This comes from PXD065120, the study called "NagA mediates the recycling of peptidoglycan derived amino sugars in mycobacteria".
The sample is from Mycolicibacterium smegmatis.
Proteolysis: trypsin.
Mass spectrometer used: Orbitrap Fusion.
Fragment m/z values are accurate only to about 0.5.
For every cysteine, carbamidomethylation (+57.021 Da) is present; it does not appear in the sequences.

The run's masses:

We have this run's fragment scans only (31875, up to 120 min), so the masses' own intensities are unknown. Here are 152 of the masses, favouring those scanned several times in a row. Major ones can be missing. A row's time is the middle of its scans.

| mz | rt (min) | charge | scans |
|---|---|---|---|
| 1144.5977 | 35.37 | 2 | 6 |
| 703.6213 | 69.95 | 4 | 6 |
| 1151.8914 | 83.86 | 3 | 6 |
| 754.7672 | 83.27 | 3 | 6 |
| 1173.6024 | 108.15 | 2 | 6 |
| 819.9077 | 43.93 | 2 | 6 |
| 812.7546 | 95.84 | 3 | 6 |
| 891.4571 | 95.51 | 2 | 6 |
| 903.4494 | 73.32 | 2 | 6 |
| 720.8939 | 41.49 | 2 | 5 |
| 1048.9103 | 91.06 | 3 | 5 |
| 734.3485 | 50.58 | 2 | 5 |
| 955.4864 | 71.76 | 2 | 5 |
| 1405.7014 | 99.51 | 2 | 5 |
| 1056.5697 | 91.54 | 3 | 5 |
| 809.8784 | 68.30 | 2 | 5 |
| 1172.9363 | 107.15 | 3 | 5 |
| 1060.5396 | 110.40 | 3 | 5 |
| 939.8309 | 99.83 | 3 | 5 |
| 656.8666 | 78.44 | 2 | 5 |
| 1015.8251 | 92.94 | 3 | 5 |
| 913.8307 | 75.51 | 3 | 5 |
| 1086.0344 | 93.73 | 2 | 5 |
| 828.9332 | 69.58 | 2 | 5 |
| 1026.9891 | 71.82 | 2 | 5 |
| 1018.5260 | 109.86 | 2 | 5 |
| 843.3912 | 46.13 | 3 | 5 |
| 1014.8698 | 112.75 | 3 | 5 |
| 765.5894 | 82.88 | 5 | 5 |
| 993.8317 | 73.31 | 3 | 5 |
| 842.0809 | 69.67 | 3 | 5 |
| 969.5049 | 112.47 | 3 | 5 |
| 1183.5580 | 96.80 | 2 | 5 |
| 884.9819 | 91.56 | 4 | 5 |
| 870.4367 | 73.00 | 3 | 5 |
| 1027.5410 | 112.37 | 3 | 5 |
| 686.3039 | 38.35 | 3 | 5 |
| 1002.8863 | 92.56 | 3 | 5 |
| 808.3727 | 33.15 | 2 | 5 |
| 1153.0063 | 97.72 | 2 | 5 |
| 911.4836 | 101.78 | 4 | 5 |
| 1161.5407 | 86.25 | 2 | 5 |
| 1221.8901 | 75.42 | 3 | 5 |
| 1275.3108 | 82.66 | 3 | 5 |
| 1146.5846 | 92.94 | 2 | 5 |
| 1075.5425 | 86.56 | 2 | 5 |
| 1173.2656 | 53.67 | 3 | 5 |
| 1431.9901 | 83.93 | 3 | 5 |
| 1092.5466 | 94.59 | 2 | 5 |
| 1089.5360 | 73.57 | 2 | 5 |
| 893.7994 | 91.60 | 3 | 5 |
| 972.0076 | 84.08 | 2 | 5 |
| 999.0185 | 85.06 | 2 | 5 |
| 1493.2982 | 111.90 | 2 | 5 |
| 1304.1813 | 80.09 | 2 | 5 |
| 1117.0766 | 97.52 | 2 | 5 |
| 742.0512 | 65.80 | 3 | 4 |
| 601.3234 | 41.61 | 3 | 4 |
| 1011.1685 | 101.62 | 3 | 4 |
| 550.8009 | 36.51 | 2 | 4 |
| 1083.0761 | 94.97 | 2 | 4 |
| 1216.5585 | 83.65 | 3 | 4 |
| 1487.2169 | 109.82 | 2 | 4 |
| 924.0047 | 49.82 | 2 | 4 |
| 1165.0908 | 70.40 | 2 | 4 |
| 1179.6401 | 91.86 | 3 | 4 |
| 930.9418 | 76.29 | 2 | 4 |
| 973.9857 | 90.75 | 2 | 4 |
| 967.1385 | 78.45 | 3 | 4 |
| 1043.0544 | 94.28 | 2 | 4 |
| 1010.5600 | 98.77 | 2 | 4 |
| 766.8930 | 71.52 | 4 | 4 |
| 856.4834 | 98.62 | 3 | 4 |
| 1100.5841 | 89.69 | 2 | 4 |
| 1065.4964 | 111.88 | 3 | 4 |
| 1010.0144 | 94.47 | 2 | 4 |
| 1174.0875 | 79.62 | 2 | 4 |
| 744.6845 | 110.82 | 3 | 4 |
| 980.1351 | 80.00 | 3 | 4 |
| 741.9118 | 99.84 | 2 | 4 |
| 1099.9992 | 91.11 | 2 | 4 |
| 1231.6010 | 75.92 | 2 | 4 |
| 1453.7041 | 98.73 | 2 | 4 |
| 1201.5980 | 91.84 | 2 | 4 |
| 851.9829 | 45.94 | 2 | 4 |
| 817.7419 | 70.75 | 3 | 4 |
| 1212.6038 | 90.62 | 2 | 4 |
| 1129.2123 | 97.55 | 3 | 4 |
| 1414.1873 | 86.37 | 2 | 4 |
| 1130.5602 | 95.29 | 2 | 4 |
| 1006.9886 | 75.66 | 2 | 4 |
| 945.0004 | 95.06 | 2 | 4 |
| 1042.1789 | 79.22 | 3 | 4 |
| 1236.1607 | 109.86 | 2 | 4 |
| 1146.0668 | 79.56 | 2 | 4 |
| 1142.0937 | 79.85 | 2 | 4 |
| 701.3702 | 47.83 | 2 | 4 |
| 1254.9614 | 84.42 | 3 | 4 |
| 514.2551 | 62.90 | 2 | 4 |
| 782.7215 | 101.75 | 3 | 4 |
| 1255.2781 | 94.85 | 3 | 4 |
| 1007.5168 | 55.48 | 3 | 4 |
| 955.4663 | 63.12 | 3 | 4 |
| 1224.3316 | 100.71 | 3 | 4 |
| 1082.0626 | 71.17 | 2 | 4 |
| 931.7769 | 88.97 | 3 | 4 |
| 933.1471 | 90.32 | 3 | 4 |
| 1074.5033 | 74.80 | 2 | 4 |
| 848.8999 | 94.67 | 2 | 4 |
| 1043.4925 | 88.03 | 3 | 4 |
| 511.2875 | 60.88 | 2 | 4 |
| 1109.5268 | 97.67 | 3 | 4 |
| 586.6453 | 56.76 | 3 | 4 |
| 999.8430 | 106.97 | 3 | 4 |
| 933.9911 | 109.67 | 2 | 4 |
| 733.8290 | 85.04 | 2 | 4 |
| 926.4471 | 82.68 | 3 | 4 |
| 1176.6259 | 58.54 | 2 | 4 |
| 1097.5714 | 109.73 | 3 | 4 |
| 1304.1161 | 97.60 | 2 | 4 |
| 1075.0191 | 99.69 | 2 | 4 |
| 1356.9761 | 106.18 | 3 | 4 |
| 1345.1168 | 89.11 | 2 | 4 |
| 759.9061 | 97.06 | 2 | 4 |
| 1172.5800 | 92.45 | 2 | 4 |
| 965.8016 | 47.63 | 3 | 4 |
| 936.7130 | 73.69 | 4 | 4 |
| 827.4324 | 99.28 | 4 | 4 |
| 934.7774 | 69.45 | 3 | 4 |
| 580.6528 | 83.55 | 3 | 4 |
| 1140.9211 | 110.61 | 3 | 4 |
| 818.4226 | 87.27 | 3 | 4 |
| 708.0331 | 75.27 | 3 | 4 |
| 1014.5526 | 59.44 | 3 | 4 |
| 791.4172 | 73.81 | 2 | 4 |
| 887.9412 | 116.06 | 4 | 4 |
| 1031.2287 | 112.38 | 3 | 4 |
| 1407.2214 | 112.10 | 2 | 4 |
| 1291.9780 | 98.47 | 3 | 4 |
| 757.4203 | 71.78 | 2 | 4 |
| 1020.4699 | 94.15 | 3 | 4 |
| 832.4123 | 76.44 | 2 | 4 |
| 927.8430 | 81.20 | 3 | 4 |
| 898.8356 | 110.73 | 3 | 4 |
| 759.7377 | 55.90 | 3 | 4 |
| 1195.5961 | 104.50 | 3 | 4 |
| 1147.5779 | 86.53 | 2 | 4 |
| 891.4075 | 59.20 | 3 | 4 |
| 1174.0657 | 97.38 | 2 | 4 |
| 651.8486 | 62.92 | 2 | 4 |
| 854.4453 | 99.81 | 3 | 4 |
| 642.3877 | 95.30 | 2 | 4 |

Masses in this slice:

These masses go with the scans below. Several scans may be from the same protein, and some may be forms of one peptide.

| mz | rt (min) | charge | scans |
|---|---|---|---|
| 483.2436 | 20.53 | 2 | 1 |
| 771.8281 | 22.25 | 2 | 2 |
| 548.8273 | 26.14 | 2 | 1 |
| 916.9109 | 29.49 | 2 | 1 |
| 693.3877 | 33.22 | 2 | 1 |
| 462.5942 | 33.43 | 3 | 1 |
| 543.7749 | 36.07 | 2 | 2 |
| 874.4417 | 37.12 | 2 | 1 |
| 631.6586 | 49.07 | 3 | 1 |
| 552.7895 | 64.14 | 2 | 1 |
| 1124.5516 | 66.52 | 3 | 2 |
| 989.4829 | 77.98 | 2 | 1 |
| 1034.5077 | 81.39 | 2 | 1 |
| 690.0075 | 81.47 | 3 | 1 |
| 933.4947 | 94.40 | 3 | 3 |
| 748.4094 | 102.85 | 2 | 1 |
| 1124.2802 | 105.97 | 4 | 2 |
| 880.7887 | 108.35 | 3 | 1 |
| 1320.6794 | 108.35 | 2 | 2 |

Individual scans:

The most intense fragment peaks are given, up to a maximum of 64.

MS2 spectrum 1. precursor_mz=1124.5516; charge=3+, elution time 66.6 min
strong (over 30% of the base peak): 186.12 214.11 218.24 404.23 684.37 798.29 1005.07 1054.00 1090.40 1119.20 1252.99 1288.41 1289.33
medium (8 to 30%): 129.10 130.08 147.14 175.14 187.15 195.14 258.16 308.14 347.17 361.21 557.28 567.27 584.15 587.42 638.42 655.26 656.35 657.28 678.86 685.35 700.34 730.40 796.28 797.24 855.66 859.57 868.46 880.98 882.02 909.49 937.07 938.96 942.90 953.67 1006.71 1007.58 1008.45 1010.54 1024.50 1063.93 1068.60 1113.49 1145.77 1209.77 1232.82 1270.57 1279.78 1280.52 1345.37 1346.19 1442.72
Best hit: NVFEGHIASQYLHNVGRPDVNDLGTAYGEAK
Reliability: secure, 99%
From: 3-ketosteroid-9-alpha-monooxygenase, oxygenase component (kshA, A0R4R3)
Fragment assignments: y1-H2O (129.10), y1 (147.14), a2 (186.12), b2 (214.11), y2 (218.24), y3 (347.17), b3 (361.21), y4 (404.23), y5 (567.27), y6 (638.42), a6 (656.35), b6 (684.37), b6 13C (685.35), y8 (796.28), y8 13C (797.24), b15++ (855.66), b8 (868.46), y9 (909.49), b18++ (1010.54), y10 (1024.50), y20++ (1063.93), y23++ (1252.99), y24++ (1288.41)

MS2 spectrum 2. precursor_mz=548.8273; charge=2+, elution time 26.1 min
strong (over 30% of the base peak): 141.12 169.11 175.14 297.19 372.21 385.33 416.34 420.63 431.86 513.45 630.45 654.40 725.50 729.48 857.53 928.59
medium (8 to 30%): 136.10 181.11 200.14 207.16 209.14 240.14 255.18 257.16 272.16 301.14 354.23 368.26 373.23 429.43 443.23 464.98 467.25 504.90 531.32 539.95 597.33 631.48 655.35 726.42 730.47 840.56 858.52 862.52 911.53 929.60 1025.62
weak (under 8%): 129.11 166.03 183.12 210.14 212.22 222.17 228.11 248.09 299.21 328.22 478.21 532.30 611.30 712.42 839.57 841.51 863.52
Best hit: APAQVVDKIR
Reliability: secure, 99%
From: Dihydrofolate synthase/folylpolyglutamate synthase (MSMEI_4512, I7GCL2)
Fragment assignments: a2 (141.12), b2 (169.11), y1 (175.14), a3 (212.22), b3-H2O (222.17), b3 (240.14), b4 (368.26), y3 (416.34), y7++ (429.43), y8++ (464.98), b5 (467.25), y9++ (513.45), y4 (531.32), y4 13C (532.30), p-H2O++ (539.95), y5 (630.45), y5 13C (631.48), y6-NH3 (712.42), y6 (729.48), y6 13C (730.47), y7-H2O (839.57), y7-NH3 (840.56), y7-NH3 13C (841.51), y7 (857.53), y7 13C (858.52), y8-NH3 (911.53), y8 (928.59), y8 13C (929.60), y9 (1025.62)

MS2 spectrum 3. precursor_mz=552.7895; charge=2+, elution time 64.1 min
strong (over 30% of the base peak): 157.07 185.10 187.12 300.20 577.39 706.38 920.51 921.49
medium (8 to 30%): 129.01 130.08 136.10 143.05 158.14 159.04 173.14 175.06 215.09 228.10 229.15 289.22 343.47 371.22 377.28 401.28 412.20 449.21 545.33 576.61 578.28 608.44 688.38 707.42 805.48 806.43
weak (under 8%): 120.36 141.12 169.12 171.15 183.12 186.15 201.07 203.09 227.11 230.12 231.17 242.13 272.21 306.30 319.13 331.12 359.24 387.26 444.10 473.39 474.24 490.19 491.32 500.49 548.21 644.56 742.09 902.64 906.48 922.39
Best hit: ALDVESLAMR
Reliability: secure, 99%
From: Dihydrofolate synthase/folylpolyglutamate synthase (MSMEI_4512, I7GCL2)
Fragment assignments: a2 or y1-H2O (157.07), y1 (175.06), b2 (185.10), a3 (272.21), y2-NH3 or y5++ (289.22), b3 (300.20), y2 (306.30), y3-H2O (359.24), a4 (371.22), y3 (377.28), y4-NH3 (473.39), y4 (490.19), y5 (577.39), y5 13C (578.28), y6-H2O (688.38), y6 (706.38), y6 13C (707.42), y7 (805.48), y7 13C (806.43), y8 (920.51), y8 13C (921.49)

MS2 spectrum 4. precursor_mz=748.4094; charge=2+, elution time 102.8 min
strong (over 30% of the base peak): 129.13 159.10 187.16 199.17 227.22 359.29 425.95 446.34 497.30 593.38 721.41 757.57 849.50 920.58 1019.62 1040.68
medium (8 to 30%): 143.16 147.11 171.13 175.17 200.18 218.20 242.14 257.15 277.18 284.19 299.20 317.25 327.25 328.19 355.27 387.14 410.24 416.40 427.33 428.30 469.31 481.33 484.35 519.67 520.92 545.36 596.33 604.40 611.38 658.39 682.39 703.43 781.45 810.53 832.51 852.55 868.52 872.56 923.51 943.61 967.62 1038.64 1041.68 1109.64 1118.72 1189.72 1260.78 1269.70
Best hit: LINDPADVIADALR
Reliability: secure, 99%
From: phosphoenolpyruvate--glycerone phosphotransferase (MSMEI_2075, I7G5S2)
Fragment assignments: y1 (175.17), a2 (199.17), b2 (227.22), y3 (359.29), y10++ (520.92), y5 (545.36), a6 (596.33), y6 (658.39), b7-H2O (721.41), y7 (757.57), y8 (872.56), y9 (943.61), y10 (1040.68), y10 13C (1041.68), a11 (1109.64), y12 (1269.70)

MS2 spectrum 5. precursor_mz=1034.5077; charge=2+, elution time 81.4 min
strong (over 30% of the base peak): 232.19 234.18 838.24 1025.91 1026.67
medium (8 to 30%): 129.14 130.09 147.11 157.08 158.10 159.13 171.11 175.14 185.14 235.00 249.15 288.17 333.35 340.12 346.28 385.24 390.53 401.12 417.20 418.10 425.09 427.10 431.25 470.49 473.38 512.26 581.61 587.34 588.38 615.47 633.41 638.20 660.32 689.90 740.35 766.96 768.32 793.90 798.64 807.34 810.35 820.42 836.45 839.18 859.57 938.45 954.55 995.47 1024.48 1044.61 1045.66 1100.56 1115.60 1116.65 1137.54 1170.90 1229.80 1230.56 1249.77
Best hit: GLDDATTEKLADAFTEGVSK
Reliability: secure, 99%
From: 3-ketosteroid-9-alpha-monooxygenase, oxygenase component (kshA, A0R4R3)
Fragment assignments: y1-H2O (129.14), y1 (147.11), b2 (171.11), y2 (234.18), y3 (333.35), b4 (401.12), y12++ (633.41), y8-H2O (820.42), y8 (838.24), y8 13C (839.18), y10 (1024.48), p-H2O++ (1025.91), b10 (1044.61), b11 (1115.60), b11 13C (1116.65), y11 (1137.54)

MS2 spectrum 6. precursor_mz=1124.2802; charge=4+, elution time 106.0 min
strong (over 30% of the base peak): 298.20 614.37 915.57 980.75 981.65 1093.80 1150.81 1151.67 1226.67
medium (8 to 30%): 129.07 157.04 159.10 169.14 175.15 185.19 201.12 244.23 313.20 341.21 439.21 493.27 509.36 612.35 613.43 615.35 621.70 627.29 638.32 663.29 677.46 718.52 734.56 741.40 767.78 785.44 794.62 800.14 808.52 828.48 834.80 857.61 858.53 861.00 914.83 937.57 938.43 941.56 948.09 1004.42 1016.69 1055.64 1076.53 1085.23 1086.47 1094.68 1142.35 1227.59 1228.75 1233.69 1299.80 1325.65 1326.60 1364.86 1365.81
Best hit: RAGIAAAEYAQNHNFVDMPENPAEMVVGWVGDILSEHGNER
Reliability: probable, 90%
Fragment assignments: immonium W (159.10), y1 (175.15), y5 (612.35), b13++ (677.46), b14++ (734.56), y6 (741.40), b21+++ (767.78), b22+++ (800.14), y7 (828.48), b16++ (857.61), y8 (941.56), b18++ (980.75), b20++ or y29+++ (1093.80), b21++ (1150.81), y11 (1226.67), y11 13C (1227.59), y12 (1325.65), y12 13C (1326.60), b25++ (1364.86)

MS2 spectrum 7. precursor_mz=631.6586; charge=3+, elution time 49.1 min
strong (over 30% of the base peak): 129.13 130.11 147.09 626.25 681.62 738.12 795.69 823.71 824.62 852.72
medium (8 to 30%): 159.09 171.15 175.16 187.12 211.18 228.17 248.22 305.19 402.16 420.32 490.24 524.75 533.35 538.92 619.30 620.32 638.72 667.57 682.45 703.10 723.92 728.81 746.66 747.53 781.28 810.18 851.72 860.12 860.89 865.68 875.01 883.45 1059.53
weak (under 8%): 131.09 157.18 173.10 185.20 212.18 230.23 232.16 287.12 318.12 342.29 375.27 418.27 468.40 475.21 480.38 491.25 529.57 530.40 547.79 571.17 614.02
Best hit: ARFDEATREWVLNGTK
Reliability: secure, 99%
From: Acyl-CoA dehydrogenase (MSMEG_0531, A0QPV4)
Fragment assignments: y1-H2O (129.13), y1-NH3 (130.11), y1 (147.09), immonium W (159.09), b2-NH3 (211.18), b2 (228.17), y2-H2O (230.23), y2 (248.22), y3-H2O (287.12), y3 (305.19), b3 (375.27), y4-NH3 or y10+++ (402.16), b4 (490.24), b4 13C (491.25), b9++ (538.92), b5 (619.30), b11++ (681.62), b12++ (738.12), b14++ (823.71), b9-NH3 (1059.53)

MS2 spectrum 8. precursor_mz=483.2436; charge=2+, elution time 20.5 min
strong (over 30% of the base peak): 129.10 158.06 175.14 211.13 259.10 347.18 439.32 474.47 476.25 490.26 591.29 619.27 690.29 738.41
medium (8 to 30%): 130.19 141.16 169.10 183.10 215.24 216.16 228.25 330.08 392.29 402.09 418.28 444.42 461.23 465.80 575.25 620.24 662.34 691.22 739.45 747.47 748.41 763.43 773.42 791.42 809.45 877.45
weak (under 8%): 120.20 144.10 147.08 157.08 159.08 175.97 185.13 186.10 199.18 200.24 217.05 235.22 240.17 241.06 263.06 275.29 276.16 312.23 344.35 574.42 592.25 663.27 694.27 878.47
Relative to scan 7, this peptide measures about 927.48 Da lighter. Shared peaks include that scan's b2, b4 and b5.
Best hit: ARFDEATR
Reliability: secure, 99%
From: Acyl-CoA dehydrogenase (MSMEG_0531, A0QPV4)
Fragment assignments: immonium F (120.20), y1-H2O (157.08), y1-NH3 (158.06), y1 (175.14), b2-NH3 (211.13), b2 (228.25), y2 (276.16), y3 (347.18), p-H2O++ (474.47), y4 (476.25), b4 (490.26), y5 (591.29), y5 13C (592.25), b5 (619.27), b5 13C (620.24), a6 (662.34), b6 (690.29), b6 13C (691.22), y6 (738.41), y6 13C (739.45), a7 (763.43), b7-H2O (773.42), b7 (791.42), y7-NH3 (877.45), y7-NH3 13C (878.47)

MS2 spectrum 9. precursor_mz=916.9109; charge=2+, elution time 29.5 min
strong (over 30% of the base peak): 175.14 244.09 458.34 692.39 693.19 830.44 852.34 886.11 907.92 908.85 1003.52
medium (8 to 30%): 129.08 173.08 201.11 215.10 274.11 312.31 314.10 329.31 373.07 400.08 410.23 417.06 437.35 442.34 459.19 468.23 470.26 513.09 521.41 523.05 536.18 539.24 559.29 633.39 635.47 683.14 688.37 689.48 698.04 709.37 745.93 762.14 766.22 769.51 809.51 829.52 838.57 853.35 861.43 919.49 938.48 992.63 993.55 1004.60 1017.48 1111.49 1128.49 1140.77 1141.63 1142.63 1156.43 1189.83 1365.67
Best hit: GADIESDQVGPENESSAK
Reliability: probable, 90%
From: LacI-family transcriptional regulator (MSMEI_6617, I7FVR4)
Fragment assignments: b2 (129.08), y2-NH3 (201.11), b3 (244.09), a4 (329.31), b5-H2O (468.23), y5 (521.41), y6 (635.47), b7 (688.37), y8 (861.43), p-H2O++ (907.92), y10 (1017.48), y11-NH3 (1128.49)

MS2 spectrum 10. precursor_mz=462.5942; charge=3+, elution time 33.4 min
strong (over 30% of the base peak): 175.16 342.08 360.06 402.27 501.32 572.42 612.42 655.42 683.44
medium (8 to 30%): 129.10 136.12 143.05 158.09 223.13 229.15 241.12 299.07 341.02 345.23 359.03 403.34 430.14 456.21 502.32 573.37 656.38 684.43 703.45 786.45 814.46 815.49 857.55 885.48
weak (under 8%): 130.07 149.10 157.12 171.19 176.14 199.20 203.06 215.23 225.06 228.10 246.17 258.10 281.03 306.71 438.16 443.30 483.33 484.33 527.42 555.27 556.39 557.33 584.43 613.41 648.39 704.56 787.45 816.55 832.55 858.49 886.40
Best hit: TRPTVGAMAVGVAR
Reliability: secure, 99%
From: Acyl-CoA dehydrogenase (MSMEG_0531, A0QPV4)
Fragment assignments: y1-H2O (157.12), y1-NH3 (158.09), y1 (175.16), b2-NH3 (241.12), y2 (246.17), b2 (258.10), b6++ (306.71), b7++ (342.08), y3 (345.23), y4 (402.27), y4 13C (403.34), b9++ (443.30), b4 (456.21), y5-H2O (483.33), y5 (501.32), y5 13C (502.32), y6 (572.42), y6 13C (573.37), a6 (584.43), b6 (612.42), b6 13C (613.41), b7 (683.44), b7 13C (684.43), y7 (703.45), y7 13C (704.56), b8 (814.46), b8 13C (815.49), b9 (885.48), b9 13C (886.40)

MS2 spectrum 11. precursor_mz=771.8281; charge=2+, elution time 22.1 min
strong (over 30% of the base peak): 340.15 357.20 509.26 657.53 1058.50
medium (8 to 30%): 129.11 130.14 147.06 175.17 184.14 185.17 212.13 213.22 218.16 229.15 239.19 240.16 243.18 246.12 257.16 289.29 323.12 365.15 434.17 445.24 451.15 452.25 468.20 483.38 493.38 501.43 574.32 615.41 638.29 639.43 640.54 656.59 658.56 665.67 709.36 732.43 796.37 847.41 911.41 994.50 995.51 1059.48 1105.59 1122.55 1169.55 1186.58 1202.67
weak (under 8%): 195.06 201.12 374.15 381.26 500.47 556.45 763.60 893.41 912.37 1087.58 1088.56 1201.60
Best hit: NNQQFDSAEGSM(ox)AK
Reliability: secure, 99%
From: Acyl-CoA dehydrogenase (MSMEG_0531, A0QPV4)
Fragment assignments: y1-H2O (129.11), y1 (147.06), b2-NH3 (212.13), y2 (218.16), b2 (229.15), b3-NH3 (340.15), b3 (357.20), y3 (365.15), y4 (452.25), b4-NH3 (468.20), y5 (509.26), y6 (638.29), y12++ (657.53), y7 (709.36), y8 (796.37), y9-H2O (893.41), y9 (911.41), y9 13C (912.37), y10 (1058.50), y10 13C (1059.48), y11-NH3 (1169.55), y11 (1186.58)

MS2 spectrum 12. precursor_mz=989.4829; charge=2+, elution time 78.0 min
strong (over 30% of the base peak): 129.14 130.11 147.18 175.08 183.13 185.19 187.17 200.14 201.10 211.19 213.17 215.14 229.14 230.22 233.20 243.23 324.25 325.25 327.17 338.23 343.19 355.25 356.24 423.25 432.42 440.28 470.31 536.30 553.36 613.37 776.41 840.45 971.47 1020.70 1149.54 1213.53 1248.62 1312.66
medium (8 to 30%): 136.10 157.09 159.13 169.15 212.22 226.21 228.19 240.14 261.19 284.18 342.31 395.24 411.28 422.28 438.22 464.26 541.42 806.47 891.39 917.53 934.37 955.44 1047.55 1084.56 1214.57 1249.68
Best hit: IDNPLLVEEDGAVYQM(ox)R
Reliability: secure, 99%
From: 3-ketosteroid-9-alpha-monooxygenase, oxygenase component (kshA, A0R4R3)
Fragment assignments: immonium Y (136.10), y1-H2O (157.09), y1 (175.08), a2 (201.10), b2-H2O (211.19), b2 (229.14), b3 (343.19), b4-H2O (422.28), b4-NH3 (423.25), b4 (440.28), b5-NH3 (536.30), b5 (553.36), y4 (613.37), y7 (840.45), y8 (955.44), y9 (1084.56), y10 (1213.53), y10 13C (1214.57), b12-H2O (1248.62), y11 (1312.66)

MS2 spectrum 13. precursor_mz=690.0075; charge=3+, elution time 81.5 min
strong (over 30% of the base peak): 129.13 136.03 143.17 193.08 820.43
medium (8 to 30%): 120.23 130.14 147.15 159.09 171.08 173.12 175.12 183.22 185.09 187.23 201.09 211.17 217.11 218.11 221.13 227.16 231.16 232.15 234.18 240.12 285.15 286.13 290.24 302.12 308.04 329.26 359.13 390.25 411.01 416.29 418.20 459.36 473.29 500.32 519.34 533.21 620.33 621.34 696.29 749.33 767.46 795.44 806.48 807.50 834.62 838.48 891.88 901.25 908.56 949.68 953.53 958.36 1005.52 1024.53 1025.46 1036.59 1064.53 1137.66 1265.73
The same neutral mass as scan 5, at another charge and at about the same time. Recurring here: that scan's b2, y1, y2, y8, y10 and y11.
Best hit: GLDDATTEKLADAFTEGVSK
Reliability: secure, 99%
From: 3-ketosteroid-9-alpha-monooxygenase, oxygenase component (kshA, A0R4R3)
Fragment assignments: immonium F (120.23), y1-H2O (129.13), a2 (143.17), y1 (147.15), b2 (171.08), y2-NH3 (217.11), y2 (234.18), b3 (286.13), y4 (390.25), y5 (519.34), y6 (620.33), y7 (767.46), y8-H2O (820.43), y16++ (834.62), y8 (838.48), y17++ (891.88), y18++ (949.68), y9 (953.53), y10 (1024.53), y10 13C (1025.46), y11 (1137.66), y12 (1265.73)

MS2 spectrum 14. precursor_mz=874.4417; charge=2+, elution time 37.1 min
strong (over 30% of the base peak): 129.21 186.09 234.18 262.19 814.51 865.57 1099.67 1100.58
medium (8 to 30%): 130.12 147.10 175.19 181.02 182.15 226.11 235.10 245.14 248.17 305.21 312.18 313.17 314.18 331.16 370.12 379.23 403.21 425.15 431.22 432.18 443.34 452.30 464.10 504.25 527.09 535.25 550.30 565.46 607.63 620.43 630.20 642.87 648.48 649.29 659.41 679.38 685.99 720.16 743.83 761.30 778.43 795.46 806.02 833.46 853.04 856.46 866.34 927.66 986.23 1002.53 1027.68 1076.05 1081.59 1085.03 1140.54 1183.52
Best hit: NFSDGKPHSVNIFGTK
Reliability: secure, 99%
From: 3-ketosteroid-9-alpha-monooxygenase, oxygenase component (kshA, A0R4R3)
Fragment assignments: y1-H2O (129.21), y1 (147.10), a2 (234.18), b2-NH3 (245.14), y2 (248.17), b2 (262.19), y3 (305.21), b3-H2O (331.16), y4 (452.30), b4 (464.10), b5-NH3 (504.25), y10++ (550.30), y5 (565.46), y12++ (642.87), b6 (649.29), y6 (679.38), y7 (778.43), y9 (1002.53), y10-H2O (1081.59), y10 (1099.67), y10 13C (1100.58), b11 (1183.52)

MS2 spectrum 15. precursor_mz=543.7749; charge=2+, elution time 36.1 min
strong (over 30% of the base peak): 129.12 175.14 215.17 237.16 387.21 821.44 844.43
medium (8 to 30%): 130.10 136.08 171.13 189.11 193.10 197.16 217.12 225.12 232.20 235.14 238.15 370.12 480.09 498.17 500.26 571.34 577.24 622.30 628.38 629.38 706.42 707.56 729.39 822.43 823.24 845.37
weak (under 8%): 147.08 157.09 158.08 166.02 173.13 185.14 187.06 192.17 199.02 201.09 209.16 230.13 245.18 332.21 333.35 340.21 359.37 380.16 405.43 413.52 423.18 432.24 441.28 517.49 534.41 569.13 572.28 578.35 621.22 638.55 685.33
Best hit: EIDTGALPDR
Reliability: secure, 99%
From: 3-ketosteroid-9-alpha-monooxygenase, oxygenase component (kshA, A0R4R3)
Fragment assignments: y1-H2O (157.09), y1 (175.14), a2 (215.17), b2-H2O (225.12), b3-H2O (340.21), y3-NH3 (370.12), y3 (387.21), b4-H2O (441.28), b5-H2O (498.17), y4 (500.26), y5 (571.34), y5 13C (572.28), y6 (628.38), y6 13C (629.38), y7 (729.39), y8 (844.43), y8 13C (845.37)

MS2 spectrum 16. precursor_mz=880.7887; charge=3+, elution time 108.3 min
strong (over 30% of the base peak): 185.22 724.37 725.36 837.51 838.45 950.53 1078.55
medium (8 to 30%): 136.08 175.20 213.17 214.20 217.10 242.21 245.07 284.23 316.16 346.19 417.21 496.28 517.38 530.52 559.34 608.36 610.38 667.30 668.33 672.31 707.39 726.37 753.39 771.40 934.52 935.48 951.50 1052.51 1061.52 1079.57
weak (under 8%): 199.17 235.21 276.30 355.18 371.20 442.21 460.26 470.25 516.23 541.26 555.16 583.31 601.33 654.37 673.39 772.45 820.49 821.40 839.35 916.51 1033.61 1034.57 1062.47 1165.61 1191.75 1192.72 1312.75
Best hit: LVASETAVYVTDEAIQILGGNGYTR
Reliability: secure, 99%
From: Acyl-CoA dehydrogenase (MSMEG_0531, A0QPV4)
Fragment assignments: immonium Y (136.08), y1 (175.20), a2 (185.22), b2 (213.17), y2 (276.30), b3 (284.23), b4 (371.20), y4 (496.28), b10++ (517.38), b6-H2O (583.31), b6 (601.33), y5 (610.38), b7-H2O (654.37), y6 (667.30), y6 13C (668.33), b7 (672.31), y7-NH3 (707.39), y7 (724.37), b8-H2O (753.39), b8 (771.40), b8 13C (772.45), y8-NH3 (820.49), y8 (837.51), y8 13C (838.45), b9-H2O (916.51), b9 (934.52), y9 (950.53), y9 13C (951.50), b10 (1033.61), b10 13C (1034.57), y10-NH3 (1061.52), y10-NH3 13C (1062.47), y10 (1078.55), y10 13C (1079.57), y11 (1191.75), y11 13C (1192.72)

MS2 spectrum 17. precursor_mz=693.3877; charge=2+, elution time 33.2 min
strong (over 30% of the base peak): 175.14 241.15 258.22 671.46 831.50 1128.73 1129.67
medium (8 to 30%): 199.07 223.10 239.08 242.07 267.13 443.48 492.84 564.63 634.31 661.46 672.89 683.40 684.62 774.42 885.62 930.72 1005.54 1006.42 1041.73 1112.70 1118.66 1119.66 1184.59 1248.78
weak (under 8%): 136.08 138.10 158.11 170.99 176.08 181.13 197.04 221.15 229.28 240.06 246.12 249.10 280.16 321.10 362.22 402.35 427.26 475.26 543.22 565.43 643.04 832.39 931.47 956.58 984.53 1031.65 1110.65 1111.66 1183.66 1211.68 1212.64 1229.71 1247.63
The same neutral mass as scan 10, at another charge and at about the same time. Shared peaks include scan 10's b2, b7, b9, b9++, y1, y2 and y4.
Best hit: TRPTVGAMAVGVAR
Reliability: secure, 99%
From: Acyl-CoA dehydrogenase (MSMEG_0531, A0QPV4)
Fragment assignments: y1-NH3 (158.11), y1 (175.14), y2-NH3 (229.28), b2-NH3 (241.15), y2 (246.12), b2 (258.22), y4 (402.35), b9++ (443.48), b10++ (492.84), y13++ (643.04), b7 (683.40), p-H2O++ (684.62), y8 (774.42), y9 (831.50), y9 13C (832.39), b9 (885.62), y10 (930.72), a10 (956.58), b10 (984.53), y11 (1031.65), b11 (1041.73), y12-H2O (1110.65), a12 (1112.70), y12 (1128.73), y12 13C (1129.67), a13 (1183.66), b13 (1211.68)

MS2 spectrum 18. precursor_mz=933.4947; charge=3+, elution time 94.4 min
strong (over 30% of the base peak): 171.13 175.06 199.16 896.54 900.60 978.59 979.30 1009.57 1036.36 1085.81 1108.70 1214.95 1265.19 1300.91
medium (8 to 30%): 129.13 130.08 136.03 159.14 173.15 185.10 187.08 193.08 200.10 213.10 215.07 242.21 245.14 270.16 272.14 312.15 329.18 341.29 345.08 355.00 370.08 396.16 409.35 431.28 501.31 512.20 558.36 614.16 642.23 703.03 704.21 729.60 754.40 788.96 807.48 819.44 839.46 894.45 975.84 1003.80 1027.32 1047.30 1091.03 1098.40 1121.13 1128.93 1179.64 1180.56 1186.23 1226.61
Best hit: VVATGNSVDGVWQQLLQGYQRPQVR
Reliability: secure, 99%
From: Metallopeptidase, zinc binding (MSMEG_3000, A0QWN0)
Fragment assignments: immonium Y (136.03), immonium W (159.14), a2 (171.13), y1 (175.06), b2 (199.16), a3 (242.21), b3 (270.16), y13++ (807.48), y14++ or b10 (900.60), y16++ (978.59), y8 (1003.80), y17++ (1036.36), y18++ (1085.81), y20++ (1186.23), y21++ (1214.95), y10-H2O (1226.61), y22++ (1265.19), y23++ (1300.91)

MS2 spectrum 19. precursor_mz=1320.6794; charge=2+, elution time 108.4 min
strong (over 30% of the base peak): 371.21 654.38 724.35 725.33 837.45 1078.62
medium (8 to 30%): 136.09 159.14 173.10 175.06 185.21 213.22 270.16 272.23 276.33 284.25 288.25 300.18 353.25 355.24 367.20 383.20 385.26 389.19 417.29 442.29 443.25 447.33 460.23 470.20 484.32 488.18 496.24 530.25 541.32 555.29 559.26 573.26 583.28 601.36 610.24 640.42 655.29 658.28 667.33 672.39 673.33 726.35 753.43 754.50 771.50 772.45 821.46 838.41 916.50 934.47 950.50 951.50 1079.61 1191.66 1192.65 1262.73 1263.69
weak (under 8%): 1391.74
Same neutral mass as scan 16, at another charge and at about the same time. The peaks in common include that scan's y4, y5, y6, y7, y8, y9, y10 and y11.
Best hit: LVASETAVYVTDEAIQILGGNGYTR
Reliability: secure, 99%
From: Acyl-CoA dehydrogenase (MSMEG_0531, A0QPV4)
Fragment assignments: immonium Y (136.09), y1 (175.06), a2 (185.21), b2 (213.22), y2 (276.33), b3 (284.25), b4-H2O (353.25), b4 (371.21), y4 (496.24), a6 (573.26), b6-H2O (583.28), b6 (601.36), y5 (610.24), b7-H2O (654.38), b7-H2O 13C (655.29), y6 (667.33), b7 (672.39), b7 13C (673.33), y7 (724.35), y7 13C (725.33), b8-H2O (753.43), b8 (771.50), b8 13C (772.45), y8 (837.45), y8 13C (838.41), b9-H2O (916.50), b9 (934.47), y9 (950.50), y9 13C (951.50), y10 (1078.62), y10 13C (1079.61), y11 (1191.66), y11 13C (1192.65), y12 (1262.73), y12 13C (1263.69), y13 (1391.74)

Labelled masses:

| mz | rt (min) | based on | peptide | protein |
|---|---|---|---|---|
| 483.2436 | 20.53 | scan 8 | ARFDEATR | Acyl-CoA dehydrogenase (A0QPV4) |
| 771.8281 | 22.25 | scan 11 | NNQQFDSAEGSM(ox)AK | Acyl-CoA dehydrogenase (A0QPV4) |
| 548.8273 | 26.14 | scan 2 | APAQVVDKIR | Dihydrofolate synthase/folylpolyglutamate synthase (I7GCL2) |
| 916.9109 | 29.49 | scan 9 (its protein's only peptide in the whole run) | GADIESDQVGPENESSAK | LacI-family transcriptional regulator (I7FVR4) (rests on one peptide) |
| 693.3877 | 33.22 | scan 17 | TRPTVGAMAVGVAR | Acyl-CoA dehydrogenase (A0QPV4) |
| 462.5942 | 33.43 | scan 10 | TRPTVGAMAVGVAR | Acyl-CoA dehydrogenase (A0QPV4) |
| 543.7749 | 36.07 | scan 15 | EIDTGALPDR | kshA |
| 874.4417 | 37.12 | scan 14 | NFSDGKPHSVNIFGTK | kshA |
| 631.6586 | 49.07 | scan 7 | ARFDEATREWVLNGTK | Acyl-CoA dehydrogenase (A0QPV4) |
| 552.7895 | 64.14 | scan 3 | ALDVESLAMR | Dihydrofolate synthase/folylpolyglutamate synthase (I7GCL2) |
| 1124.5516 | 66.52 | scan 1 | NVFEGHIASQYLHNVGRPDVNDLGTAYGEAK | kshA |
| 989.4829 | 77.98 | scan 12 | IDNPLLVEEDGAVYQM(ox)R | kshA |
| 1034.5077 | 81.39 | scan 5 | GLDDATTEKLADAFTEGVSK | kshA |
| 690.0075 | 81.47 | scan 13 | GLDDATTEKLADAFTEGVSK | kshA |
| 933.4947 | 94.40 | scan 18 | VVATGNSVDGVWQQLLQGYQRPQVR | Metallopeptidase, zinc binding (A0QWN0) |
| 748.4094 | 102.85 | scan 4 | LINDPADVIADALR | phosphoenolpyruvate--glycerone phosphotransferase (I7G5S2) |
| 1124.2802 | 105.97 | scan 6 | RAGIAAAEYAQNHNFVDMPENPAEMVVGWVGDILSEHGNER | - |
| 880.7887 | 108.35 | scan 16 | LVASETAVYVTDEAIQILGGNGYTR | Acyl-CoA dehydrogenase (A0QPV4) |
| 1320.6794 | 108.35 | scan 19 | LVASETAVYVTDEAIQILGGNGYTR | Acyl-CoA dehydrogenase (A0QPV4) |

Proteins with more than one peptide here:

- Scans 1, 5, 12, 13, 14 and 15: 5 peptides of 3-ketosteroid-9-alpha-monooxygenase, oxygenase component (kshA, A0R4R3). These scans cover residues 10-19, 32-47, 193-223, 278-297 and 312-328 of its 383 residues.
- Scans 2 and 3: 2 peptides of Dihydrofolate synthase/folylpolyglutamate synthase (MSMEI_4512, I7GCL2). These scans cover residues 24-33 and 450-459 of its 522 residues.
- Scans 7, 8, 10, 11, 16, 17 and 19: 5 peptides of Acyl-CoA dehydrogenase (MSMEG_0531, A0QPV4). These scans cover residues 144-159, 261-274 and 327-365 of its 403 residues.